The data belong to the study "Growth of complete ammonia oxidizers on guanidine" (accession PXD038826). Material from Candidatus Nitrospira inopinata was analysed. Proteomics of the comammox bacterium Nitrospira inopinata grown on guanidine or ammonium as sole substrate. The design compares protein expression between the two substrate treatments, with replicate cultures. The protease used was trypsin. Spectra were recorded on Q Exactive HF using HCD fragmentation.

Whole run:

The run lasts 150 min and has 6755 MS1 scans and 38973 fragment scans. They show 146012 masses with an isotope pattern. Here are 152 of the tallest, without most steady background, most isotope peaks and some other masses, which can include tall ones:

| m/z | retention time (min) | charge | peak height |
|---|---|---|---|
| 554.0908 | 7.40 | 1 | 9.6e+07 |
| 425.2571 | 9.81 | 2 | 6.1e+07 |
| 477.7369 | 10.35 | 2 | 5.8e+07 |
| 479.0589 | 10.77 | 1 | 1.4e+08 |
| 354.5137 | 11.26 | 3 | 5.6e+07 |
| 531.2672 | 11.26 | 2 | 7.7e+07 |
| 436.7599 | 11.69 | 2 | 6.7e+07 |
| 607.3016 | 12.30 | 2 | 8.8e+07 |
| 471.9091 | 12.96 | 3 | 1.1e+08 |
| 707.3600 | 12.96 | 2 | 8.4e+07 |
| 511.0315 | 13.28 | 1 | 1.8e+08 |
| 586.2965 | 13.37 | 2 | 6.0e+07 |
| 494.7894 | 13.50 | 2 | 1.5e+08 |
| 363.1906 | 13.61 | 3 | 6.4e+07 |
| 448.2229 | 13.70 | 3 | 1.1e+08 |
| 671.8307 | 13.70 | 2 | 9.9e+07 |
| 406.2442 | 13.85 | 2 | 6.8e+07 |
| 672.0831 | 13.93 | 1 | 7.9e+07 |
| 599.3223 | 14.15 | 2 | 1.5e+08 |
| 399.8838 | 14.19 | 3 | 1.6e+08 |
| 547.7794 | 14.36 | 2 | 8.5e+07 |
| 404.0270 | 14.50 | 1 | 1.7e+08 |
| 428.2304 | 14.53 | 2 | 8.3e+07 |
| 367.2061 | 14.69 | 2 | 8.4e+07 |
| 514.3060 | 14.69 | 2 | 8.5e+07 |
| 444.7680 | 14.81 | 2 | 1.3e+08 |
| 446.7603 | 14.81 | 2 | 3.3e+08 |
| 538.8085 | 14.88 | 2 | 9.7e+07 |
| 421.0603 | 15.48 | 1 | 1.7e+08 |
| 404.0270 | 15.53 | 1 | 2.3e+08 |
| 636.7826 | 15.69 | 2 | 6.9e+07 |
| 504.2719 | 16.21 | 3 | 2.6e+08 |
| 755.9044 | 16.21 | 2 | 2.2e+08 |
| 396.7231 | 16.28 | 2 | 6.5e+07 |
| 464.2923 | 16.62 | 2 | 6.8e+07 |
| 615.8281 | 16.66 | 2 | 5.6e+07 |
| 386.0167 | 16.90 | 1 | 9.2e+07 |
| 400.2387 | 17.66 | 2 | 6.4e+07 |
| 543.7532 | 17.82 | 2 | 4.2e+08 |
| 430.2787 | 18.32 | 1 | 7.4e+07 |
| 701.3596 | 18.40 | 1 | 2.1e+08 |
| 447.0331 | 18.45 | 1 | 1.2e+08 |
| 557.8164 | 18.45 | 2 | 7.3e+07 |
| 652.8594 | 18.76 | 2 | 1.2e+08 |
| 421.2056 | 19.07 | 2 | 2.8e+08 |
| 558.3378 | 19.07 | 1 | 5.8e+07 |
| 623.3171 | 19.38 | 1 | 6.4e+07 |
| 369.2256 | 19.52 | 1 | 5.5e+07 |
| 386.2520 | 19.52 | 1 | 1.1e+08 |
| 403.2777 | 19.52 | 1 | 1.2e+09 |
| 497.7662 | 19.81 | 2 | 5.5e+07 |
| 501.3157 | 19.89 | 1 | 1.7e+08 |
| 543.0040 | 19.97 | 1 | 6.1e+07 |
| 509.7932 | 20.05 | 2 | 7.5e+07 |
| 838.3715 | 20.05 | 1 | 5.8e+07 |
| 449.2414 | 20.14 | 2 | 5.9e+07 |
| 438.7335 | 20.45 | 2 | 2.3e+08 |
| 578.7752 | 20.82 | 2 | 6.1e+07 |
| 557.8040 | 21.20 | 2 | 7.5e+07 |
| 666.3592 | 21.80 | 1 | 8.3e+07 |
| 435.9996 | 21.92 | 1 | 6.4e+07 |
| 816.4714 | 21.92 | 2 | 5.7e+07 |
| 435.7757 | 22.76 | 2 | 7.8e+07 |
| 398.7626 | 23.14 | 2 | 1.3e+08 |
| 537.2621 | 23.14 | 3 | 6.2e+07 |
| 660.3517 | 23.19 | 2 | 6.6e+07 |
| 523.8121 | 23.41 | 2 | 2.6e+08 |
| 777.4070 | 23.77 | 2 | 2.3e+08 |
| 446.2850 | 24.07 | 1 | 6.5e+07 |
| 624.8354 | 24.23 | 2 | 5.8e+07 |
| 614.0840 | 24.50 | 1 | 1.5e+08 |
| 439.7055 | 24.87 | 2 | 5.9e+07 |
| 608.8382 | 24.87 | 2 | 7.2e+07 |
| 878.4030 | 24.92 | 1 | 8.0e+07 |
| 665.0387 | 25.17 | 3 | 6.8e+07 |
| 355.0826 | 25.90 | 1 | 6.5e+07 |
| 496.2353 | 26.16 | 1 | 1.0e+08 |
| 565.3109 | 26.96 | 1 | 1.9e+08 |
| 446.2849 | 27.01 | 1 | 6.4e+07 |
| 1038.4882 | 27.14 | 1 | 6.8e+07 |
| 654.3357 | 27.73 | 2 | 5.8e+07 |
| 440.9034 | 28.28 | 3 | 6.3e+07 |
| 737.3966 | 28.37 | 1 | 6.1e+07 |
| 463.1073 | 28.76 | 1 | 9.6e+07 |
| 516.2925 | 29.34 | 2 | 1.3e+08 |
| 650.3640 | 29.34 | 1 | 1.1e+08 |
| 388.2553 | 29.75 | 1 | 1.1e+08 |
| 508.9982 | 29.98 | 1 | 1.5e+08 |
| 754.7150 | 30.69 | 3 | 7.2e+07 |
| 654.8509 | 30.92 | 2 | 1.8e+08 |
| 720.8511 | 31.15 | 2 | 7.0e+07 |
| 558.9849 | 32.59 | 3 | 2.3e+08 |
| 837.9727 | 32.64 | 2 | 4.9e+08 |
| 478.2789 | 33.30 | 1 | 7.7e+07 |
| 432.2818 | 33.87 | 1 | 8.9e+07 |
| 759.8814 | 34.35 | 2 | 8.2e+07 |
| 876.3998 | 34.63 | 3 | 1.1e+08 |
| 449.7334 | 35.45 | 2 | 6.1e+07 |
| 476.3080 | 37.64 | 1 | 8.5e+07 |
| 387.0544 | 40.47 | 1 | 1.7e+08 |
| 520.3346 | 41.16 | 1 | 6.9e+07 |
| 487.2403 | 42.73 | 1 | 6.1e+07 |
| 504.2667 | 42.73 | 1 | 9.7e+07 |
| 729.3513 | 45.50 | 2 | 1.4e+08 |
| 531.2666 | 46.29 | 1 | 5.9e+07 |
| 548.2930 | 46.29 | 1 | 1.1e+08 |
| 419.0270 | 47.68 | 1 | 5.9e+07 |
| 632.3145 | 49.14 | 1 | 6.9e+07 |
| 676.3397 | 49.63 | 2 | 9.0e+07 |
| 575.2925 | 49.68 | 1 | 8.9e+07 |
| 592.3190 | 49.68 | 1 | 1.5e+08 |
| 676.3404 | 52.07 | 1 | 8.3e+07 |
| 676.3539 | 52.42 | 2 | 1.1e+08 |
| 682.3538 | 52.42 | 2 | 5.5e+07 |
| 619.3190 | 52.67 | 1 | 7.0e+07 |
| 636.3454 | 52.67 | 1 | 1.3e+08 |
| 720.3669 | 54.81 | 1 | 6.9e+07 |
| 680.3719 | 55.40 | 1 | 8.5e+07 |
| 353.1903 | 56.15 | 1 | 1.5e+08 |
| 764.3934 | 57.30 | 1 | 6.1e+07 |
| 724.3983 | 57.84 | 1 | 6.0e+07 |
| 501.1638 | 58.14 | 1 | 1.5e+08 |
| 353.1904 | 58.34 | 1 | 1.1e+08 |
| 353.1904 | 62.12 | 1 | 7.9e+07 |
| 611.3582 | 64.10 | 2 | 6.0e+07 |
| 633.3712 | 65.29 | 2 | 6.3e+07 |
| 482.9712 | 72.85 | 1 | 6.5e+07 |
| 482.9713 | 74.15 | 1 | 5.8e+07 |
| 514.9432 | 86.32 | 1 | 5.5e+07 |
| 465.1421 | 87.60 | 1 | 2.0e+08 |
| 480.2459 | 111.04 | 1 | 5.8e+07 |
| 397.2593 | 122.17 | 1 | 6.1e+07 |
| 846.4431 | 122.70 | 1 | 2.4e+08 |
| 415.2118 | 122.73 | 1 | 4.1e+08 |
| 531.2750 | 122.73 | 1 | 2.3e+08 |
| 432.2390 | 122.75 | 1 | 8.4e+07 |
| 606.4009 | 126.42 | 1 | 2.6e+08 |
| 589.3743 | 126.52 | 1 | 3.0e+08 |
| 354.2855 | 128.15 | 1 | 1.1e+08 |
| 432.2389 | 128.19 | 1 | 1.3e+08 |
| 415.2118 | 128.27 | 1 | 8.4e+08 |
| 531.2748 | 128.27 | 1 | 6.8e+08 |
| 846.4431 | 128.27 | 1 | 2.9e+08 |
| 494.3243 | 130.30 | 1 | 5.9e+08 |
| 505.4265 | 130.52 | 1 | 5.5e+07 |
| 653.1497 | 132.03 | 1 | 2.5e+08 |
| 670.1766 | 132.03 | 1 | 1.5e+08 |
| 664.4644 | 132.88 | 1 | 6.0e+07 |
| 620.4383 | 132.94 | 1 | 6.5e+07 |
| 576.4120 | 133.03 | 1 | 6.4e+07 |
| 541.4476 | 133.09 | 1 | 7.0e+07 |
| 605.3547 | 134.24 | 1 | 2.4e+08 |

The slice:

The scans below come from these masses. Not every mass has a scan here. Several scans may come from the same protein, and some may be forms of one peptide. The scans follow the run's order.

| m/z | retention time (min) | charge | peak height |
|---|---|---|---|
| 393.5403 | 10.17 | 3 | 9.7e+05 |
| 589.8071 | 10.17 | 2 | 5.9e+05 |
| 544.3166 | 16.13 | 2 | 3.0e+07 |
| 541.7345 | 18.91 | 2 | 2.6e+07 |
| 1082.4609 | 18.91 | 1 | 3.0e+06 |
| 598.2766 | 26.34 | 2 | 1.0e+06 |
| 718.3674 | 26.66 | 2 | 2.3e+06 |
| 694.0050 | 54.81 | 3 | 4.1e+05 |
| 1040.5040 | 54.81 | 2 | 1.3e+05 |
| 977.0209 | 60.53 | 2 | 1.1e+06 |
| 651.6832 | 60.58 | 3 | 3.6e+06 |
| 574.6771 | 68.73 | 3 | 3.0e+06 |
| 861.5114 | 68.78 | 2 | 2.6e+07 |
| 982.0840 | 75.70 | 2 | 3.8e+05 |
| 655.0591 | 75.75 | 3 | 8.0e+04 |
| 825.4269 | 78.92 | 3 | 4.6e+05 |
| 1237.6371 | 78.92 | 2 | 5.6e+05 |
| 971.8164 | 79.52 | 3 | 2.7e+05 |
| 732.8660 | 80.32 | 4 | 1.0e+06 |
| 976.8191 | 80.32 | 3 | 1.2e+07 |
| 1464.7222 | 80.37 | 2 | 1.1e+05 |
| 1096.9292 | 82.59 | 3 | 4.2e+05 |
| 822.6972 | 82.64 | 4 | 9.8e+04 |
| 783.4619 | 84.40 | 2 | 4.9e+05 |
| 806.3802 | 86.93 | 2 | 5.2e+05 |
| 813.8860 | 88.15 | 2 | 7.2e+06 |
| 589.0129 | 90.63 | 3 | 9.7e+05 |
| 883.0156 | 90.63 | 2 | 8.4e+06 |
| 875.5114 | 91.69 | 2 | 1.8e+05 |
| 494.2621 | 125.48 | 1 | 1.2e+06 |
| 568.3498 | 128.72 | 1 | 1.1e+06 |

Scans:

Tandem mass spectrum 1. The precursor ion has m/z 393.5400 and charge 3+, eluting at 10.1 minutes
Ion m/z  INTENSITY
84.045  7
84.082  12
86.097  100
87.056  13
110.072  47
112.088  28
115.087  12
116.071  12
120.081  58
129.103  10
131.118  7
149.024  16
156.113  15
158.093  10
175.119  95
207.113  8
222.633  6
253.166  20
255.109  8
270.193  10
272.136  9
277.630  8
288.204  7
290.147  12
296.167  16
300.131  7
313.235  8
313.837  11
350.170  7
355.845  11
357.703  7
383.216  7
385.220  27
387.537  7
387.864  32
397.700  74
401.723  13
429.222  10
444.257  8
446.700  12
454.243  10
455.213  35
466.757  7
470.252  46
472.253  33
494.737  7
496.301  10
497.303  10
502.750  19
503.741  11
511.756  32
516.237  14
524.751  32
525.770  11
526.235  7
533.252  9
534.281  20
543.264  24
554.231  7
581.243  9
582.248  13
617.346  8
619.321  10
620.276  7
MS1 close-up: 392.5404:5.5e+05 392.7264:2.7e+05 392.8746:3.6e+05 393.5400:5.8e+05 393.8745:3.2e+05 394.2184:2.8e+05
Putative IDs:
1. IRDSFNRDR: secure
Protein: Transcriptional regulator, MarR family (NITINOP_1209, A0A0S4KSK3, Candidatus Nitrospira)
What each peak is: 175.119 y1 | 290.147 y2 | 397.700 y6++ | 455.213 y7++ | 355.845 y8+++ | 270.193 b2 | 385.220 b3 | 472.253 b4 | 619.321 b5 | 502.750 b8++ | 158.093 y1-NH3 | 272.136 y2-H2O | 429.222 y3-NH3 | 543.264 y4-NH3 | 446.700 y7-NH3++ | 524.751 y8-NH3++ | 253.166 b2-NH3 | 454.243 b4-H2O | 444.257 a4 | 387.537 p-H2O+++ | 387.864 p-NH3+++ | 533.252 internal-FNRD | 86.097 imm L/I | 87.056 imm N | 112.088 imm R-NH3 | 120.081 imm F

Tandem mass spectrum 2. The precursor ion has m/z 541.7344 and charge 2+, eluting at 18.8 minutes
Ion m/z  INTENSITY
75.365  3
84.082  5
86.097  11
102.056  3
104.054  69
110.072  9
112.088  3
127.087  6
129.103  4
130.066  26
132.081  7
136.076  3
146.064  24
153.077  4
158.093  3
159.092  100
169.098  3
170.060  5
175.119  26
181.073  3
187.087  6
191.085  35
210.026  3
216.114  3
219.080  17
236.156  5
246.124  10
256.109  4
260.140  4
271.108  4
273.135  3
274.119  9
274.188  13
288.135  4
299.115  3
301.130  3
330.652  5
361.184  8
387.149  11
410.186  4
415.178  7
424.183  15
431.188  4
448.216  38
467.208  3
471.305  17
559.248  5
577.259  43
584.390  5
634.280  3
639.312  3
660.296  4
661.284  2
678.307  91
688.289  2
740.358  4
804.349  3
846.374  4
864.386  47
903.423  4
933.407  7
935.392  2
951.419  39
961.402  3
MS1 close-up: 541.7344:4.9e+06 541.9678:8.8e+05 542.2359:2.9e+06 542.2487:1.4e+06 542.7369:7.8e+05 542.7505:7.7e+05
Putative IDs:
1. MSWTESGER: secure
Protein: Ammonia monooxygenase, subunit B (amoB, A0A0S4KWM9, Candidatus Nitrospira)
What each peak is: 175.119 y1 | 361.184 y3 | 448.216 y4 | 577.259 y5 | 678.307 y6 | 864.386 y7 | 951.419 y8 | 219.080 b2 | 158.093 y1-NH3 | 431.188 y4-NH3 | 559.248 y5-H2O | 660.296 y6-H2O | 661.284 y6-NH3 | 330.652 y6-H2O++ | 846.374 y7-H2O | 424.183 y7-NH3++ | 933.407 y8-H2O | 467.208 y8-H2O++ | 387.149 b3-H2O | 191.085 a2 | 246.124 internal-SW-CO | 256.109 internal-SW-H2O | 260.140 internal-WT-CO | 274.119 internal-SW | 288.135 internal-WT | 102.056 imm E | 104.054 imm M | 112.088 imm R-NH3 | 159.092 imm W

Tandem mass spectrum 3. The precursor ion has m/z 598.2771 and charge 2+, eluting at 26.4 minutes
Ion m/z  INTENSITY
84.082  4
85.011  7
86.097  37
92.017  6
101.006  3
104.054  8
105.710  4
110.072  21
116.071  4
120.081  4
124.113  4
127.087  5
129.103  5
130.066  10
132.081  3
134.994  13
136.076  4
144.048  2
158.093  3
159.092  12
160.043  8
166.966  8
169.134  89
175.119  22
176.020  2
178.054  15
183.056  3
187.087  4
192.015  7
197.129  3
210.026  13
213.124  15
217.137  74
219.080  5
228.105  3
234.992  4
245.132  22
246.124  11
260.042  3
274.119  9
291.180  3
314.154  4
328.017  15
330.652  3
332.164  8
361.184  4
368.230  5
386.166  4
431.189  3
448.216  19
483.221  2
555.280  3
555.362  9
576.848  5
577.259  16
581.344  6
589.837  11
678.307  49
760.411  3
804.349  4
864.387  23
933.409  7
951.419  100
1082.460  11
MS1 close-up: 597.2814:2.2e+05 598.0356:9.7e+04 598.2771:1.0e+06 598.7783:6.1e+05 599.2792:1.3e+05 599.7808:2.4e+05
Compared with scan 2, the neutral mass is about 113.09 Da heavier. Shared peaks include scan 2's y1, y3, y4, y5, y6, y7 and y8. Shifted by that mass: that scan's b2 to 332.164 (b3 here).
Putative IDs:
1. LMSWTESGER: secure
Protein: Ammonia monooxygenase, subunit B (amoB, A0A0S4KWM9, Candidatus Nitrospira)
What each peak is: 175.119 y1 | 361.184 y3 | 448.216 y4 | 577.259 y5 | 678.307 y6 | 864.387 y7 | 951.419 y8 | 1082.460 y9 | 245.132 b2 | 332.164 b3 | 158.093 y1-NH3 | 431.189 y4-NH3 | 330.652 y6-H2O++ | 933.409 y8-H2O | 314.154 b3-H2O | 217.137 a2 | 219.080 internal-MS | 246.124 internal-SW-CO | 274.119 internal-SW | 86.097 imm L/I | 104.054 imm M | 159.092 imm W

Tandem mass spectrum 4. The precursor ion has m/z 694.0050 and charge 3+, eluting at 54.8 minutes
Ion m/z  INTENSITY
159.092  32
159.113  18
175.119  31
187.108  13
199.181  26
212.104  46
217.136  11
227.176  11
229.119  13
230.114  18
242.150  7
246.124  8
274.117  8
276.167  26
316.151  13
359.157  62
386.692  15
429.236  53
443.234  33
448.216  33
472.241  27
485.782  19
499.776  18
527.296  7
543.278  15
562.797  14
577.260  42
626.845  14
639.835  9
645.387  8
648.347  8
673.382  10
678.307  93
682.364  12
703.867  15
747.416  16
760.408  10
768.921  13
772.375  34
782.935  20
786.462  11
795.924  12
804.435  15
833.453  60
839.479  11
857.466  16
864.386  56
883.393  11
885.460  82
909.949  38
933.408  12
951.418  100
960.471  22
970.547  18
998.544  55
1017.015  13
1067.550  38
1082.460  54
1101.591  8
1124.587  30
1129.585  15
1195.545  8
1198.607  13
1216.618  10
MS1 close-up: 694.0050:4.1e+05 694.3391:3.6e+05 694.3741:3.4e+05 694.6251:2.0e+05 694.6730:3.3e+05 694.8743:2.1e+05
Compared with scan 3, the neutral mass is about 884.45 Da heavier. Shared peaks include scan 3's y1, y4, y5, y6, y7, y8 and y9. Shifted by that mass: scan 3's b2 to 1129.585 (b10 here), b3 to 1216.618 (b11 here).
Putative IDs:
1. PDQRFAGLLMSWTESGER: secure
Protein: Ammonia monooxygenase, subunit B (amoB, A0A0S4KWM9, Candidatus Nitrospira)
What each peak is: 175.119 y1 | 448.216 y4 | 577.260 y5 | 678.307 y6 | 864.386 y7 | 951.418 y8 | 1082.460 y9 | 1195.545 y10 | 772.375 b7 | 386.692 b7++ | 885.460 b8 | 443.234 b8++ | 998.544 b9 | 499.776 b9++ | 1129.585 b10 | 1216.618 b11 | 933.408 y8-H2O | 1198.607 b11-H2O | 857.466 a8 | 970.547 a9 | 1101.591 a10 | 199.181 internal-LL-CO | 227.176 internal-LL | 242.150 internal-AGL | 246.124 internal-SW-CO | 274.117 internal-SW | 159.092 imm W

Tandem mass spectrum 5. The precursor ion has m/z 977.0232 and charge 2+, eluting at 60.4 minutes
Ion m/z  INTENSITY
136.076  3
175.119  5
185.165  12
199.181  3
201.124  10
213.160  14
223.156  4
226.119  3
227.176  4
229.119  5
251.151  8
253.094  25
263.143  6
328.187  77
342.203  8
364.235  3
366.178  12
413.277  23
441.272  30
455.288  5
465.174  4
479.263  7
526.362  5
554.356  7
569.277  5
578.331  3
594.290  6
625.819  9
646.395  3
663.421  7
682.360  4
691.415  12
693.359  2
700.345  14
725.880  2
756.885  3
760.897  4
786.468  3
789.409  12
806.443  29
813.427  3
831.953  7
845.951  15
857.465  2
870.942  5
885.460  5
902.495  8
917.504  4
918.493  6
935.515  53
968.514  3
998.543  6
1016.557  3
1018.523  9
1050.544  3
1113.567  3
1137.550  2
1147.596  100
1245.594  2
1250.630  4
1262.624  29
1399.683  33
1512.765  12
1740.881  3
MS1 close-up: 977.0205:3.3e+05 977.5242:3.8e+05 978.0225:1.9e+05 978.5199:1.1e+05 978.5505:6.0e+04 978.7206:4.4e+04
Putative IDs:
1. LVDILHDPDQRFAGLLM: secure
Protein: Ammonia monooxygenase, subunit B (amoB, A0A0S4KWM9, Candidatus Nitrospira)
What each peak is: 263.143 y2 | 935.515 y8 | 1050.544 y9 | 1147.596 y10 | 1262.624 y11 | 1399.683 y12 | 700.345 y12++ | 1512.765 y13 | 756.885 y13++ | 813.427 y14++ | 1740.881 y15 | 870.942 y15++ | 213.160 b2 | 328.187 b3 | 441.272 b4 | 554.356 b5 | 691.415 b6 | 806.443 b7 | 1018.523 b9 | 760.897 b13++ | 789.409 b14++ | 845.951 b15++ | 902.495 b16++ | 918.493 y8-NH3 | 1245.594 y11-NH3 | 185.165 a2 | 413.277 a4 | 526.362 a5 | 663.421 a6 | 968.514 p-NH3++ | 199.181 internal-IL-CO | 201.124 internal-DI-CO | 223.156 internal-LH-CO | 227.176 internal-IL | 229.119 internal-DI | 251.151 internal-LH | 253.094 internal-HD | 342.203 internal-DIL | 364.235 internal-ILH | 366.178 internal-LHD | 465.174 internal-HDPD | 479.263 internal-DILH

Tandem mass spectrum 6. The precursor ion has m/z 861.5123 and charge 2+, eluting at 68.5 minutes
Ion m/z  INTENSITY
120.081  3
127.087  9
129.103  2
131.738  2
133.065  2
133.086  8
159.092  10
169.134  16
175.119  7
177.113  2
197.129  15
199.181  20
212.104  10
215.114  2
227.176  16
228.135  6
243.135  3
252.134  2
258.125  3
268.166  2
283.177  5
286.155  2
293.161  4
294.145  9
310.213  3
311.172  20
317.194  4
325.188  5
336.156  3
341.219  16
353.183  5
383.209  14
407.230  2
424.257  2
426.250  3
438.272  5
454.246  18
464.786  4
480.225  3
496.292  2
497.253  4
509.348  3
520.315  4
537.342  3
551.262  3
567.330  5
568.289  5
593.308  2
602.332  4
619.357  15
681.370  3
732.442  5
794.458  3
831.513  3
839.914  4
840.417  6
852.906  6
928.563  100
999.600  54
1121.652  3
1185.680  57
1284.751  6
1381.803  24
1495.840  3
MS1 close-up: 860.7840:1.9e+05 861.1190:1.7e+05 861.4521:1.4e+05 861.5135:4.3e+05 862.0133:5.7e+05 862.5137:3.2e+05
Putative IDs:
1. LINPVWAPVLPVFTR: secure
Protein: Ammonia monooxygenase, subunit B (amoB, A0A0S4KWM9, Candidatus Nitrospira)
What each peak is: 175.119 y1 | 619.357 y5 | 732.442 y6 | 831.513 y7 | 928.563 y8 | 464.786 y8++ | 999.600 y9 | 1185.680 y10 | 1284.751 y11 | 1381.803 y12 | 1495.840 y13 | 227.176 b2 | 341.219 b3 | 438.272 b4 | 537.342 b5 | 794.458 b7 | 602.332 y5-NH3 | 520.315 b5-NH3 | 199.181 a2 | 509.348 a5 | 169.134 internal-PV-CO | 197.129 internal-PV | 212.104 internal-NP | 228.135 internal-IN | 258.125 internal-WA | 268.166 internal-APV | 286.155 internal-VW | 310.213 internal-PVL | 311.172 internal-NPV | 325.188 internal-INP | 383.209 internal-PVW | 424.257 internal-INPV | 454.246 internal-PVWA | 497.253 internal-NPVW | 120.081 imm F | 159.092 imm W

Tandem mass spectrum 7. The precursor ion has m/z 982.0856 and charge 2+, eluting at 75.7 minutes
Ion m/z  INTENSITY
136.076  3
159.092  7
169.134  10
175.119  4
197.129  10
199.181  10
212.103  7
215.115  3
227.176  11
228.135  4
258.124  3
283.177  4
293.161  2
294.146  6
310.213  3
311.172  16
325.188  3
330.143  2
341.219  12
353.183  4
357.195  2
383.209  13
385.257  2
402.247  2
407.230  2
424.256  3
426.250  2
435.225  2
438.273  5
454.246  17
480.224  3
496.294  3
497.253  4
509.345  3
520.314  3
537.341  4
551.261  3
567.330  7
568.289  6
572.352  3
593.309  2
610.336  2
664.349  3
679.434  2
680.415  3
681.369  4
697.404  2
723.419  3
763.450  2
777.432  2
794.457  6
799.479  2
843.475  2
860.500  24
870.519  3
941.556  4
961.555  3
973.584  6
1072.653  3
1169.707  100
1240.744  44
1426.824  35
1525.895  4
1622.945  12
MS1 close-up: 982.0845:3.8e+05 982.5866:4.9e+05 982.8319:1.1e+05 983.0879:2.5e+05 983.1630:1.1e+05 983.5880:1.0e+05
Compared with scan 6, the neutral mass is about 241.15 Da heavier. Recurring here: scan 6's b2, b3, b4, b5 and b7. Moved by the same mass: that scan's y5 to 860.500 (y8 here), y6 to 973.584 (y9 here), y7 to 1072.653 (y10 here), y8 to 1169.707 (y11 here), y9 to 1240.744 (y12 here).
Putative IDs:
1. LINPVWAPVLPVFTRLGA: secure
Protein: Ammonia monooxygenase, subunit B (amoB, A0A0S4KWM9, Candidatus Nitrospira)
What each peak is: 763.450 y7 | 860.500 y8 | 973.584 y9 | 1072.653 y10 | 1169.707 y11 | 1240.744 y12 | 1426.824 y13 | 1525.895 y14 | 1622.945 y15 | 227.176 b2 | 341.219 b3 | 438.273 b4 | 537.341 b5 | 723.419 b6 | 794.457 b7 | 843.475 y8-NH3 | 520.314 b5-NH3 | 777.432 b7-NH3 | 199.181 a2 | 509.345 a5 | 169.134 internal-PV-CO | 197.129 internal-PV | 212.103 internal-NP | 228.135 internal-IN | 258.124 internal-WA | 310.213 internal-PVL | 311.172 internal-NPV | 325.188 internal-INP | 357.195 internal-VWA | 383.209 internal-PVW | 424.256 internal-INPV | 454.246 internal-PVWA | 497.253 internal-NPVW | 159.092 imm W

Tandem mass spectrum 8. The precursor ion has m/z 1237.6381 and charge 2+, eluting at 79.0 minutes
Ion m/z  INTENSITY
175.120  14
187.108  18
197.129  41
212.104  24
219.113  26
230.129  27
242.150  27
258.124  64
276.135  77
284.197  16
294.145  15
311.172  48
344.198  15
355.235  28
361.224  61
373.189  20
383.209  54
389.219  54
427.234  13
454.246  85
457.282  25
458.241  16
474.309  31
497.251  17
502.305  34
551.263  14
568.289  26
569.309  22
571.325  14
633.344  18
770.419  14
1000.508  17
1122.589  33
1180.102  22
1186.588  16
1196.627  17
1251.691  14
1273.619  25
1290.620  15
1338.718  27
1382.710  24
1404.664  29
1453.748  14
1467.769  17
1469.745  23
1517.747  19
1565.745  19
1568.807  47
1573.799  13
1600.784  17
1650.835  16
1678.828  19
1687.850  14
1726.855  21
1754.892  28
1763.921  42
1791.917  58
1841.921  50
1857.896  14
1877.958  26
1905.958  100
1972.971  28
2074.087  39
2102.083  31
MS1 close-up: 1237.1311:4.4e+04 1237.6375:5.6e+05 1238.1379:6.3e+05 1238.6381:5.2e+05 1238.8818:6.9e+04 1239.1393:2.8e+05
Putative IDs:
1. FAGLLMSWTESGERLINPVWAP: secure
Protein: Ammonia monooxygenase, subunit B (amoB, A0A0S4KWM9, Candidatus Nitrospira)
What each peak is: 187.108 y2 | 373.189 y3 | 569.309 y5 | 1251.691 y11 | 1338.718 y12 | 1467.769 y13 | 1568.807 y14 | 1754.892 y15 | 1841.921 y16 | 1972.971 y17 | 219.113 b2 | 276.135 b3 | 389.219 b4 | 502.305 b5 | 633.344 b6 | 1565.745 b14 | 1678.828 b15 | 1791.917 b16 | 1905.958 b17 | 2102.083 b19 | 1180.102 b21++ | 454.246 y4-H2O | 258.124 b3-H2O | 361.224 a4 | 474.309 a5 | 1650.835 a15 | 1763.921 a16 | 1877.958 a17 | 2074.087 a19 | 197.129 internal-PV | 212.104 internal-NP | 242.150 internal-AGL | 284.197 internal-GLL | 311.172 internal-NPV | 355.235 internal-AGLL | 383.209 internal-PVW | 497.251 internal-NPVW

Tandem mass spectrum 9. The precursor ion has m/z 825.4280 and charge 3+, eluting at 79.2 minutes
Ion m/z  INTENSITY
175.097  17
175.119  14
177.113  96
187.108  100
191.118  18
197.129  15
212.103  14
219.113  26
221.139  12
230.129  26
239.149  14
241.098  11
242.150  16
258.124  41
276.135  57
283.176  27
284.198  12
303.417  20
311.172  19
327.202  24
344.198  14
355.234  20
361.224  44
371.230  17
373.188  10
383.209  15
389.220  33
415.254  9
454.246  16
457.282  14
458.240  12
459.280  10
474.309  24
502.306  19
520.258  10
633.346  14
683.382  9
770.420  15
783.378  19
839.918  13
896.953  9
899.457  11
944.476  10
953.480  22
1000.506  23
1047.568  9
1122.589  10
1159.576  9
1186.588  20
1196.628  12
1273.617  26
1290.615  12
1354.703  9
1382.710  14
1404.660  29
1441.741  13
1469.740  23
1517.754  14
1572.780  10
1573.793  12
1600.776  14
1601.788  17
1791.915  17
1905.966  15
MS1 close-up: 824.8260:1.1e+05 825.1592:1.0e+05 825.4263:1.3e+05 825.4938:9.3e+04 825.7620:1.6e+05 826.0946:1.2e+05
The same neutral mass as scan 8, in a different charge state and at about the same time. Shared peaks include scan 8's b3, b4, b5, b6, b16, b17, y2 and y3.
Putative IDs:
1. FAGLLMSWTESGERLINPVWAP: secure
Protein: Ammonia monooxygenase, subunit B (amoB, A0A0S4KWM9, Candidatus Nitrospira)
What each peak is: 187.108 y2 | 373.188 y3 | 219.113 b2 | 276.135 b3 | 389.220 b4 | 502.306 b5 | 633.346 b6 | 783.378 b14++ | 839.918 b15++ | 1791.915 b16 | 1905.966 b17 | 953.480 b17++ | 454.246 y4-H2O | 258.124 b3-H2O | 944.476 b17-H2O++ | 191.118 a2 | 361.224 a4 | 474.309 a5 | 242.150 internal-AGL | 284.198 internal-GLL | 311.172 internal-NPV | 355.234 internal-AGLL | 383.209 internal-PVW

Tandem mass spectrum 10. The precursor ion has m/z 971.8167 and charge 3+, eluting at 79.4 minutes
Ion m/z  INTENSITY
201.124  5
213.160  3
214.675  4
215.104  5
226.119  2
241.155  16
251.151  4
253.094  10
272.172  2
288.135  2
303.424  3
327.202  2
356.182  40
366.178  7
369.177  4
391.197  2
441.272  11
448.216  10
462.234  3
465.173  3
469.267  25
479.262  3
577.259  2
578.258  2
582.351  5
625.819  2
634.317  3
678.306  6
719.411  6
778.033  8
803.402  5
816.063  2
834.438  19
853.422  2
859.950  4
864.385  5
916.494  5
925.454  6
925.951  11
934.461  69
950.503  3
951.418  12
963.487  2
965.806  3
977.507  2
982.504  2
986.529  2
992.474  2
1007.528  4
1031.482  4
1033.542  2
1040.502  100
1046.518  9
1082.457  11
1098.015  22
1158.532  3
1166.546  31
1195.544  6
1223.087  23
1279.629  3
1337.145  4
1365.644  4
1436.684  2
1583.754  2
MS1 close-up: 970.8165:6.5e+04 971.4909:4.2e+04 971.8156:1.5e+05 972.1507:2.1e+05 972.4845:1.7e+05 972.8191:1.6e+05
Against scan 4, this peptide measures about 833.44 Da heavier. Recurring here: that scan's y4, y5, y6, y7, y8, y9 and y10. Moved by the same mass, divided by the ion's charge: scan 4's b7++ to 803.402 (b14++ here), b8++ to 859.950 (b15++ here), b9++ to 916.494 (b16++ here).
Putative IDs:
1. (fo)-LVDILHDPDQRFAGLLMSWTESGER: probable
Protein: Ammonia monooxygenase, subunit B (amoB, A0A0S4KWM9, Candidatus Nitrospira)
What each peak is: 448.216 y4 | 577.259 y5 | 678.306 y6 | 864.385 y7 | 951.418 y8 | 1082.457 y9 | 1195.544 y10 | 1365.644 y12 | 1436.684 y13 | 1583.754 y14 | 934.461 y16++ | 1040.502 y18++ | 1098.015 y19++ | 1166.546 y20++ | 1223.087 y21++ | 1279.629 y22++ | 853.422 y22+++ | 1337.145 y23++ | 241.155 b2 | 356.182 b3 | 469.267 b4 | 582.351 b5 | 719.411 b6 | 834.438 b7 | 1046.518 b9 | 803.402 b14++ | 859.950 b15++ | 916.494 b16++ | 925.454 y16-H2O++ | 925.951 y16-NH3++ | 213.160 a2 | 441.272 a4 | 965.806 p-H2O+++ | 215.104 internal-VD | 251.151 internal-LH | 253.094 internal-HD | 288.135 internal-WT | 366.178 internal-LHD | 465.173 internal-HDPD | 479.262 internal-DILH

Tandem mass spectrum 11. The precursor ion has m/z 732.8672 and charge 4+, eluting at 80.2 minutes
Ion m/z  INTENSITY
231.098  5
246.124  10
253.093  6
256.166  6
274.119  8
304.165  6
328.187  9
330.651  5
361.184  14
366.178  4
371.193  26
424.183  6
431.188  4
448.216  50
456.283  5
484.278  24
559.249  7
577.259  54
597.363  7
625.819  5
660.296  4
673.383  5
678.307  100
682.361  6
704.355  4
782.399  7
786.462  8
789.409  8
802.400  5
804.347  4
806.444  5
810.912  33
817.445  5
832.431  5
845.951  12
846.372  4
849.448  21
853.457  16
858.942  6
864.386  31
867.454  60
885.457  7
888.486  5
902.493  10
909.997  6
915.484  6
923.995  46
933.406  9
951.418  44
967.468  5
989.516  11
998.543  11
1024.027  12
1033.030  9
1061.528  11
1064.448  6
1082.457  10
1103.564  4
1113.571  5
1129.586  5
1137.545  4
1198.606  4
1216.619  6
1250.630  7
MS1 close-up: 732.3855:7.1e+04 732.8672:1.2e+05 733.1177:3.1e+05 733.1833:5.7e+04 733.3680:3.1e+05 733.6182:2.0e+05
Compared with scan 10, this peptide measures about 15.01 Da heavier. Recurring here: that scan's y4, y5, y6, y7, y8 and y9. Shifted by that mass: scan 10's b2 to 256.166, b3 to 371.193, b4 to 484.278, b5 to 597.363, b7 to 849.448.
Putative IDs:
1. (carb)-LVDILHDPDQRFAGLLMSWTESGER: probable
Protein: Ammonia monooxygenase, subunit B (amoB, A0A0S4KWM9, Candidatus Nitrospira)
What each peak is: 304.165 y2 | 361.184 y3 | 448.216 y4 | 577.259 y5 | 678.307 y6 | 864.386 y7 | 951.418 y8 | 1082.457 y9 | 256.166 b2 | 371.193 b3 | 484.278 b4 | 597.363 b5 | 849.448 b7 | 1061.528 b9 | 782.399 b13++ | 810.912 b14++ | 867.454 b15++ | 923.995 b16++ | 989.516 b17++ | 1033.030 b18++ | 431.188 y4-NH3 | 559.249 y5-H2O | 660.296 y6-H2O | 330.651 y6-H2O++ | 846.372 y7-H2O | 424.183 y7-NH3++ | 933.406 y8-H2O | 1064.448 y9-H2O | 802.400 b14-NH3++ | 858.942 b15-NH3++ | 915.484 b16-NH3++ | 1024.027 b18-H2O++ | 456.283 a4 | 231.098 internal-TE | 246.124 internal-SW-CO | 253.093 internal-HD | 274.119 internal-SW | 328.187 internal-VDI | 366.178 internal-LHD

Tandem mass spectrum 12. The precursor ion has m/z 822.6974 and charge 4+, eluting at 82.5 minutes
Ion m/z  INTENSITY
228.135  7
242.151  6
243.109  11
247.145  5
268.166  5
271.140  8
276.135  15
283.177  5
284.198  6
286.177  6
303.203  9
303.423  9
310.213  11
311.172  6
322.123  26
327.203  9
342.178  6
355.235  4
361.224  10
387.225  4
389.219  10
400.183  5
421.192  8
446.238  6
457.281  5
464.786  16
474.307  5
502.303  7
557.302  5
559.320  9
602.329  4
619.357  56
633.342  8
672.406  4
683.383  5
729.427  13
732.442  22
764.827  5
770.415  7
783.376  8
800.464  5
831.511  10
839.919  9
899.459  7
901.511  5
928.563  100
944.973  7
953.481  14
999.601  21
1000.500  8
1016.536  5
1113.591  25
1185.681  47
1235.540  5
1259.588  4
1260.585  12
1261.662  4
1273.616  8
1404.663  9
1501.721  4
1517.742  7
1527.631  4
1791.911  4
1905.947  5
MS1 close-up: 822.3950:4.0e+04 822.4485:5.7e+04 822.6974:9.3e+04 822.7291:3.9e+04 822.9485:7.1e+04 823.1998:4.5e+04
Putative IDs:
1. FAGLLMSWTESGERLINPVWAPVLPVFTR via the M+1 peak: secure
Protein: Ammonia monooxygenase, subunit B (amoB, A0A0S4KWM9, Candidatus Nitrospira)
What each peak is: 619.357 y5 | 732.442 y6 | 831.511 y7 | 928.563 y8 | 464.786 y8++ | 999.601 y9 | 1185.681 y10 | 276.135 b3 | 389.219 b4 | 502.303 b5 | 633.342 b6 | 783.376 b14++ | 839.919 b15++ | 1791.911 b16 | 1905.947 b17 | 953.481 b17++ | 602.329 y5-NH3 | 944.973 b17-NH3++ | 361.224 a4 | 474.307 a5 | 228.135 internal-IN | 242.151 internal-AGL | 247.145 internal-VF | 268.166 internal-APV | 284.198 internal-GLL | 310.213 internal-PVL | 311.172 internal-NPV | 355.235 internal-AGLL | 457.281 internal-LPVF

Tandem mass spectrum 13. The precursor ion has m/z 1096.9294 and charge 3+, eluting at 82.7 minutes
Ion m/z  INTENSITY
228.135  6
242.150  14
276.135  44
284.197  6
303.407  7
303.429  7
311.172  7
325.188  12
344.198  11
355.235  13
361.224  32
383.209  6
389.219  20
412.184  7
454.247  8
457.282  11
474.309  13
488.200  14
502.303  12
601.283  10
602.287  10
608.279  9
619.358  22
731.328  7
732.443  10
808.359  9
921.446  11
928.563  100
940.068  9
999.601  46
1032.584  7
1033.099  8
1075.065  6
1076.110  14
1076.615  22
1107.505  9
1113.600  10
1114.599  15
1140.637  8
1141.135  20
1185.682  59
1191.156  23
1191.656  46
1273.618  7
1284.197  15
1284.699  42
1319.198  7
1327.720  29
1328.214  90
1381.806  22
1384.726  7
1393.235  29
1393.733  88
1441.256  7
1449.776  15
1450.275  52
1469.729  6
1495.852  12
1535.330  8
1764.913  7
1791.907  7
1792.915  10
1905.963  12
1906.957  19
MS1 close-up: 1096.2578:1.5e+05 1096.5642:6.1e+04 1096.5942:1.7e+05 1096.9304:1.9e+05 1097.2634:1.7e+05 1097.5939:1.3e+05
Putative IDs:
1. FAGLLMSWTESGERLINPVWAPVLPVFTR via the M+2 peak: secure
Protein: Ammonia monooxygenase, subunit B (amoB, A0A0S4KWM9, Candidatus Nitrospira)
What each peak is: 619.358 y5 | 732.443 y6 | 928.563 y8 | 999.601 y9 | 1185.682 y10 | 1381.806 y12 | 1495.852 y13 | 1076.110 y19++ | 1140.637 y20++ | 1191.156 y21++ | 1284.197 y22++ | 1327.720 y23++ | 1393.235 y24++ | 1449.776 y25++ | 276.135 b3 | 389.219 b4 | 502.303 b5 | 1791.907 b16 | 1905.963 b17 | 1319.198 y23-NH3++ | 1384.726 y24-NH3++ | 1441.256 y25-NH3++ | 361.224 a4 | 474.309 a5 | 228.135 internal-IN | 242.150 internal-AGL | 284.197 internal-GLL | 311.172 internal-NPV | 325.188 internal-INP | 344.198 internal-PVF | 355.235 internal-AGLL | 383.209 internal-PVW | 454.247 internal-PVWA | 457.282 internal-LPVF | 1076.615 y19++ iso1 | 1141.135 y20++ iso1 | 1191.656 y21++ iso1 | 1284.699 y22++ iso1 | 1328.214 y23++ iso1 | 1393.733 y24++ iso1 | 1450.275 y25++ iso1 | 1792.915 b16 iso1 | 1906.957 b17 iso1

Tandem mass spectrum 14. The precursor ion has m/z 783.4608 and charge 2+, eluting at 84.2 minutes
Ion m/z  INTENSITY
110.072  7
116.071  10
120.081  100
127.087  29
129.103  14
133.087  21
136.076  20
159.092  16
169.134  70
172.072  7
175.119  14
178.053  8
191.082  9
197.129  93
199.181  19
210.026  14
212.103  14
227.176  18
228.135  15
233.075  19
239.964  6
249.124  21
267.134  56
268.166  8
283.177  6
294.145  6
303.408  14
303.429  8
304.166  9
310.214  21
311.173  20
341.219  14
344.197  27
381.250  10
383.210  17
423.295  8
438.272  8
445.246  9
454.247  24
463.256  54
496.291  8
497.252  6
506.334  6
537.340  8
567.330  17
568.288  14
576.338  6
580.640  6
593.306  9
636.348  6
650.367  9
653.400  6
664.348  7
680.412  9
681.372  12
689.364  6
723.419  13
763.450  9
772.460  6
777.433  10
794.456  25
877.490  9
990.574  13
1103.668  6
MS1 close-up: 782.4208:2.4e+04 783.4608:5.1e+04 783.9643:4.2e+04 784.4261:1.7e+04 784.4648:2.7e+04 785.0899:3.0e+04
Relative to scan 6, the neutral mass is about 156.10 Da lighter. The peaks in common include that scan's b2, b3, b4, b5 and b7. Shifted by that mass: that scan's y5 to 463.256 (y4 here), y6 to 576.338 (y5 here), y8 to 772.460 (y7 here).
Putative IDs:
1. LINPVWAPVLPVFT: secure
Protein: Ammonia monooxygenase, subunit B (amoB, A0A0S4KWM9, Candidatus Nitrospira)
What each peak is: 267.134 y2 | 463.256 y4 | 576.338 y5 | 772.460 y7 | 227.176 b2 | 341.219 b3 | 438.272 b4 | 537.340 b5 | 723.419 b6 | 794.456 b7 | 990.574 b9 | 1103.668 b10 | 249.124 y2-H2O | 445.246 y4-H2O | 777.433 b7-NH3 | 199.181 a2 | 268.166 internal-APV | 310.214 internal-PVL | 311.173 internal-NPV | 344.197 internal-PVF | 381.250 internal-APVL | 383.210 internal-PVW | 454.247 internal-PVWA | 497.252 internal-NPVW | 506.334 internal-PVLPV | 650.367 internal-PVWAPV | 653.400 internal-PVLPVF | 120.081 imm F | 159.092 imm W

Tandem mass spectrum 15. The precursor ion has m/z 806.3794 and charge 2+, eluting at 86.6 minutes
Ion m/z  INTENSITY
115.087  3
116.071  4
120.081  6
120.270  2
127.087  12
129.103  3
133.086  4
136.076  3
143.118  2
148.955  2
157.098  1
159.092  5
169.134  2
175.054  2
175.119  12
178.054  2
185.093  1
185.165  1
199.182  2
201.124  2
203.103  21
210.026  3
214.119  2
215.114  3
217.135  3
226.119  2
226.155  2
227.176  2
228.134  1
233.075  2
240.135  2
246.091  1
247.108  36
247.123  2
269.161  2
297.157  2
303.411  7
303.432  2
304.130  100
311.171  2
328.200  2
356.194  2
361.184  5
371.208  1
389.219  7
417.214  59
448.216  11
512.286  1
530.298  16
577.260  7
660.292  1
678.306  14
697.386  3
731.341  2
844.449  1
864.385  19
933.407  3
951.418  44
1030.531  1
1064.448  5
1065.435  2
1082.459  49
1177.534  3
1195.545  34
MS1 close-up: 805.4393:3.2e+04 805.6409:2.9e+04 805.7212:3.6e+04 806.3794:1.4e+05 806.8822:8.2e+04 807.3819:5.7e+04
Compared with scan 10, the neutral mass is about 1301.68 Da lighter. Shared peaks include that scan's y4, y5, y6, y7, y8, y9 and y10.
Putative IDs:
1. (fo)-FAGLLMSWTESGER: probable
Protein: Ammonia monooxygenase, subunit B (amoB, A0A0S4KWM9, Candidatus Nitrospira)
What each peak is: 175.119 y1 | 361.184 y3 | 448.216 y4 | 577.260 y5 | 678.306 y6 | 864.385 y7 | 951.418 y8 | 1082.459 y9 | 1195.545 y10 | 247.108 b2 | 304.130 b3 | 417.214 b4 | 530.298 b5 | 660.292 y6-H2O | 933.407 y8-H2O | 1064.448 y9-H2O | 1065.435 y9-NH3 | 1177.534 y10-H2O | 512.286 b5-H2O | 389.219 a4 | 199.182 internal-LL-CO | 227.176 internal-LL | 120.081 imm F | 159.092 imm W

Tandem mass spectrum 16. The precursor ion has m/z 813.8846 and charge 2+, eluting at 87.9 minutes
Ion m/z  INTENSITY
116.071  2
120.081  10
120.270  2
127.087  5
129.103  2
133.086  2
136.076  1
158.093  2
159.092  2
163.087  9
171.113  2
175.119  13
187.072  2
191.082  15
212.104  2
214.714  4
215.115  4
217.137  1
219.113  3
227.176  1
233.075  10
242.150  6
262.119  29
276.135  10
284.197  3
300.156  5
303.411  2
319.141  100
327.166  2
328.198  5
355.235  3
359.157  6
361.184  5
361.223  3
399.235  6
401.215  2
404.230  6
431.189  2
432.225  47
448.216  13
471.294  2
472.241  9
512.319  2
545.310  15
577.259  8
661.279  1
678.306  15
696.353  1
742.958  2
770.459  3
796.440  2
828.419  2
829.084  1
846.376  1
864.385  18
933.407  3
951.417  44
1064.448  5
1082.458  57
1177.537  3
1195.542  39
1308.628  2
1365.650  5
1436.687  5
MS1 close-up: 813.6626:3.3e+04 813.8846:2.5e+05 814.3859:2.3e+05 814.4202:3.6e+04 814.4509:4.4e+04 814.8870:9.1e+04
Against scan 11, the neutral mass is about 1301.69 Da lighter. Recurring here: that scan's y3, y4, y5, y6, y7, y8 and y9.
Putative IDs:
1. (carb)-FAGLLMSWTESGER: probable
Protein: Ammonia monooxygenase, subunit B (amoB, A0A0S4KWM9, Candidatus Nitrospira)
What each peak is: 175.119 y1 | 361.184 y3 | 448.216 y4 | 577.259 y5 | 678.306 y6 | 864.385 y7 | 951.417 y8 | 1082.458 y9 | 1195.542 y10 | 1308.628 y11 | 1365.650 y12 | 1436.687 y13 | 191.082 b1 | 262.119 b2 | 319.141 b3 | 432.225 b4 | 545.310 b5 | 158.093 y1-NH3 | 431.189 y4-NH3 | 661.279 y6-NH3 | 846.376 y7-H2O | 933.407 y8-H2O | 1064.448 y9-H2O | 1177.537 y10-H2O | 163.087 a1 | 404.230 a4 | 171.113 internal-GL | 187.072 internal-GE | 227.176 internal-LL | 242.150 internal-AGL | 284.197 internal-GLL | 355.235 internal-AGLL | 120.081 imm F | 159.092 imm W

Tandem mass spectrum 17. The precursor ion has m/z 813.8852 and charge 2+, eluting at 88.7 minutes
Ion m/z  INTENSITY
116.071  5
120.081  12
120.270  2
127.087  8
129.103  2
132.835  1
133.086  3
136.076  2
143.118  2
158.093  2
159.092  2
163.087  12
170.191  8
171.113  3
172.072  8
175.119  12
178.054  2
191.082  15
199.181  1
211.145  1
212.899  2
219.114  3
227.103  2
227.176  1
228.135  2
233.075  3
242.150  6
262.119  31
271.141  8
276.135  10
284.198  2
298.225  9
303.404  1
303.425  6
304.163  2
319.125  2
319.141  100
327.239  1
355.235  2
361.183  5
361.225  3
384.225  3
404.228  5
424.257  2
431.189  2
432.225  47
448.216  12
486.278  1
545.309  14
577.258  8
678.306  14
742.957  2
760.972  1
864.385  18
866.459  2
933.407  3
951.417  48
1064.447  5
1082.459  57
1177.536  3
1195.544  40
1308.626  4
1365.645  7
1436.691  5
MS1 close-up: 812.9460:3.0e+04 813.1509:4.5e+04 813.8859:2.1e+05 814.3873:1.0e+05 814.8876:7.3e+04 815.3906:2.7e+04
The same precursor as scan 16. Shared peaks include scan 16's y6, y7, y8, y9, y10, y11, y12 and y13.
Putative IDs:
1. (carb)-FAGLLMSWTESGER: probable
Protein: Ammonia monooxygenase, subunit B (amoB, A0A0S4KWM9, Candidatus Nitrospira)
What each peak is: 175.119 y1 | 304.163 y2 | 361.183 y3 | 448.216 y4 | 577.258 y5 | 678.306 y6 | 864.385 y7 | 951.417 y8 | 1082.459 y9 | 1195.544 y10 | 1308.626 y11 | 1365.645 y12 | 1436.691 y13 | 191.082 b1 | 262.119 b2 | 319.141 b3 | 432.225 b4 | 545.309 b5 | 158.093 y1-NH3 | 431.189 y4-NH3 | 933.407 y8-H2O | 1064.447 y9-H2O | 1177.536 y10-H2O | 163.087 a1 | 404.228 a4 | 143.118 internal-GL-CO | 171.113 internal-GL | 199.181 internal-LL-CO | 227.176 internal-LL | 242.150 internal-AGL | 284.198 internal-GLL | 355.235 internal-AGLL | 120.081 imm F | 159.092 imm W

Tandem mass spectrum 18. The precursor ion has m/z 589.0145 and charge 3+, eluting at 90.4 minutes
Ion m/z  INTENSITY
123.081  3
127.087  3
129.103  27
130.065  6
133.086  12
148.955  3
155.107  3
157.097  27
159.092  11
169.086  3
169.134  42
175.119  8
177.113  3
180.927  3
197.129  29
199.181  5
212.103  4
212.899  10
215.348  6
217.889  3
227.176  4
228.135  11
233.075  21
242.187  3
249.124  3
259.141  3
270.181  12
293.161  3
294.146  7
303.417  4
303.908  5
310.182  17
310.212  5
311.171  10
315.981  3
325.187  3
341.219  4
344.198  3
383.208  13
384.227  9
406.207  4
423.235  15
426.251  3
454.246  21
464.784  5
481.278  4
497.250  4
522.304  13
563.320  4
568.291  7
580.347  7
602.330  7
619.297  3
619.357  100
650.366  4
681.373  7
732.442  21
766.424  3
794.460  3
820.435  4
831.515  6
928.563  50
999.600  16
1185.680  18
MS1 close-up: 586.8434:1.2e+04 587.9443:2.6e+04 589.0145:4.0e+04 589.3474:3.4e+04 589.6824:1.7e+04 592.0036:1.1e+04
Relative to scan 6, the neutral mass is about 43.01 Da heavier. Recurring here: that scan's y1, y5, y6, y7, y8, y8++, y9 and y10. Shifted by that mass: that scan's b2 to 270.181, b3 to 384.227, b4 to 481.278, b5 to 580.347.
Putative IDs:
1. (carb)-LINPVWAPVLPVFTR: probable
Protein: Ammonia monooxygenase, subunit B (amoB, A0A0S4KWM9, Candidatus Nitrospira)
What each peak is: 175.119 y1 | 423.235 y3 | 522.304 y4 | 619.357 y5 | 310.182 y5++ | 732.442 y6 | 831.515 y7 | 928.563 y8 | 464.784 y8++ | 999.600 y9 | 1185.680 y10 | 157.097 b1 | 270.181 b2 | 384.227 b3 | 481.278 b4 | 580.347 b5 | 766.424 b6 | 259.141 y2-NH3 | 406.207 y3-NH3 | 602.330 y5-NH3 | 563.320 b5-NH3 | 820.435 b7-NH3 | 129.103 a1 | 242.187 a2 | 169.134 internal-PV-CO | 197.129 internal-PV | 212.103 internal-NP | 228.135 internal-IN | 249.124 internal-FT | 310.212 internal-PVL | 311.171 internal-NPV | 325.187 internal-INP | 344.198 internal-PVF | 383.208 internal-PVW | 454.246 internal-PVWA | 497.250 internal-NPVW | 650.366 internal-PVWAPV | 159.092 imm W

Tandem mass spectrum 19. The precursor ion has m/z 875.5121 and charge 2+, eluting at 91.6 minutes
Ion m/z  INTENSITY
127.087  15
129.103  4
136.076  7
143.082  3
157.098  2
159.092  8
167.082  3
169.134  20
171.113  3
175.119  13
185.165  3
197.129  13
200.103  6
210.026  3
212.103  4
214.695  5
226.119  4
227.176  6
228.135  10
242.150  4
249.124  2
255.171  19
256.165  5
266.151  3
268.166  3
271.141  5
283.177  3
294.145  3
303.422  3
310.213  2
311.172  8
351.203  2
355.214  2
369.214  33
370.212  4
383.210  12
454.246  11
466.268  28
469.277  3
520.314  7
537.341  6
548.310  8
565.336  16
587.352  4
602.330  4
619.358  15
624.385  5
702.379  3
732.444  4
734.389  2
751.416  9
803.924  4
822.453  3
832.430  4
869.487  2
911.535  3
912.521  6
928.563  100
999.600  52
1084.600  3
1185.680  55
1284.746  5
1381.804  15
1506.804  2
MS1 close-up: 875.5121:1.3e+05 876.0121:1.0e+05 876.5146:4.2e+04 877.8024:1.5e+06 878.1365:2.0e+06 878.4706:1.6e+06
Relative to scan 6, the neutral mass is about 28.00 Da heavier. Shared peaks include scan 6's y1, y5, y6, y8, y9, y10, y11 and y12. Moved by the same mass: scan 6's b2 to 255.171, b3 to 369.214, b4 to 466.268, b5 to 565.336, b7 to 822.453.
Putative IDs:
1. (fo)-LINPVWAPVLPVFTR: favoured
Protein: Ammonia monooxygenase, subunit B (amoB, A0A0S4KWM9, Candidatus Nitrospira), if the peptide is right
What each peak is: 175.119 y1 | 619.358 y5 | 732.444 y6 | 928.563 y8 | 999.600 y9 | 1185.680 y10 | 1284.746 y11 | 1381.804 y12 | 255.171 b2 | 369.214 b3 | 466.268 b4 | 565.336 b5 | 751.416 b6 | 822.453 b7 | 602.330 y5-NH3 | 911.535 y8-NH3 | 351.203 b3-H2O | 548.310 b5-NH3 | 734.389 b6-NH3 | 227.176 a2 | 537.341 a5 | 169.134 internal-PV-CO | 197.129 internal-PV | 212.103 internal-NP | 228.135 internal-IN | 249.124 internal-FT | 268.166 internal-APV | 310.213 internal-PVL | 311.172 internal-NPV | 383.210 internal-PVW | 454.246 internal-PVWA | 159.092 imm W

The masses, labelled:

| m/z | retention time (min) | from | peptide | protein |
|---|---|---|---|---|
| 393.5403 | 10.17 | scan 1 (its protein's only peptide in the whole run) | IRDSFNRDR | Transcriptional regulator, MarR family (A0A0S4KSK3) (rests on one peptide) |
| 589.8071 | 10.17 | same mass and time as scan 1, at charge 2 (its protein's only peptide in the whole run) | IRDSFNRDR | Transcriptional regulator, MarR family (A0A0S4KSK3) (rests on one peptide) |
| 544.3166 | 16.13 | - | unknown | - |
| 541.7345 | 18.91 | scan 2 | MSWTESGER | amoB |
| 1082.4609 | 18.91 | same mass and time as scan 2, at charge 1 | MSWTESGER | amoB |
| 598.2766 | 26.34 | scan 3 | LMSWTESGER | amoB |
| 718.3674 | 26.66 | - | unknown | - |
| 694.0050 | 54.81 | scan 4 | PDQRFAGLLMSWTESGER | amoB |
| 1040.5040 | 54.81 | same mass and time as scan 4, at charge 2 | PDQRFAGLLMSWTESGER | amoB |
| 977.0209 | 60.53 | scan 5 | LVDILHDPDQRFAGLLM | amoB |
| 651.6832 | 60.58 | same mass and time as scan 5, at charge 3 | LVDILHDPDQRFAGLLM | amoB |
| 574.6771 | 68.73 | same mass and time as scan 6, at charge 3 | LINPVWAPVLPVFTR | amoB |
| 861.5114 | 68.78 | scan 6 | LINPVWAPVLPVFTR | amoB |
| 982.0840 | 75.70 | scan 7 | LINPVWAPVLPVFTRLGA | amoB |
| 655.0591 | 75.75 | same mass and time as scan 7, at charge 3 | LINPVWAPVLPVFTRLGA | amoB |
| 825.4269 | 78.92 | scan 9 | FAGLLMSWTESGERLINPVWAP | amoB |
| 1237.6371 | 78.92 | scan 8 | FAGLLMSWTESGERLINPVWAP | amoB |
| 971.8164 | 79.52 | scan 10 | (fo)-LVDILHDPDQRFAGLLMSWTESGER | amoB |
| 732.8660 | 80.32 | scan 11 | (carb)-LVDILHDPDQRFAGLLMSWTESGER | amoB |
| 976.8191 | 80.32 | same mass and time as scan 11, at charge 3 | (carb)-LVDILHDPDQRFAGLLMSWTESGER | amoB |
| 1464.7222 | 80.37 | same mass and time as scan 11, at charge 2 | (carb)-LVDILHDPDQRFAGLLMSWTESGER | amoB |
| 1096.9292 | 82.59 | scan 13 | FAGLLMSWTESGERLINPVWAPVLPVFTR via the M+2 peak | amoB |
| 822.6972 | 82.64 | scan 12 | FAGLLMSWTESGERLINPVWAPVLPVFTR via the M+1 peak | amoB |
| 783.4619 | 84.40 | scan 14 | LINPVWAPVLPVFT | amoB |
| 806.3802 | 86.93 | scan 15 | (fo)-FAGLLMSWTESGER | amoB |
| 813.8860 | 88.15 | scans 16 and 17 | (carb)-FAGLLMSWTESGER | amoB |
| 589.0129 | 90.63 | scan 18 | (carb)-LINPVWAPVLPVFTR | amoB |
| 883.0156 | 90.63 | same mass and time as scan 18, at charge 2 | (carb)-LINPVWAPVLPVFTR | amoB |
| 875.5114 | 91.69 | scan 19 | (fo)-LINPVWAPVLPVFTR (uncertain) | amoB, if the peptide is right |
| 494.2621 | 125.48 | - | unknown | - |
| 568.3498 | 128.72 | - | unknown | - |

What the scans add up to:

- Scans 2, 3, 4, 5, 6, 7, 8, 9, 10, 11, 12, 13, 14, 15, 16, 17 and 18: 11 peptides of Ammonia monooxygenase, subunit B (amoB, A0A0S4KWM9, Candidatus Nitrospira). These scans cover residues 377-419 of its 419 residues. Scan 19 may belong here too.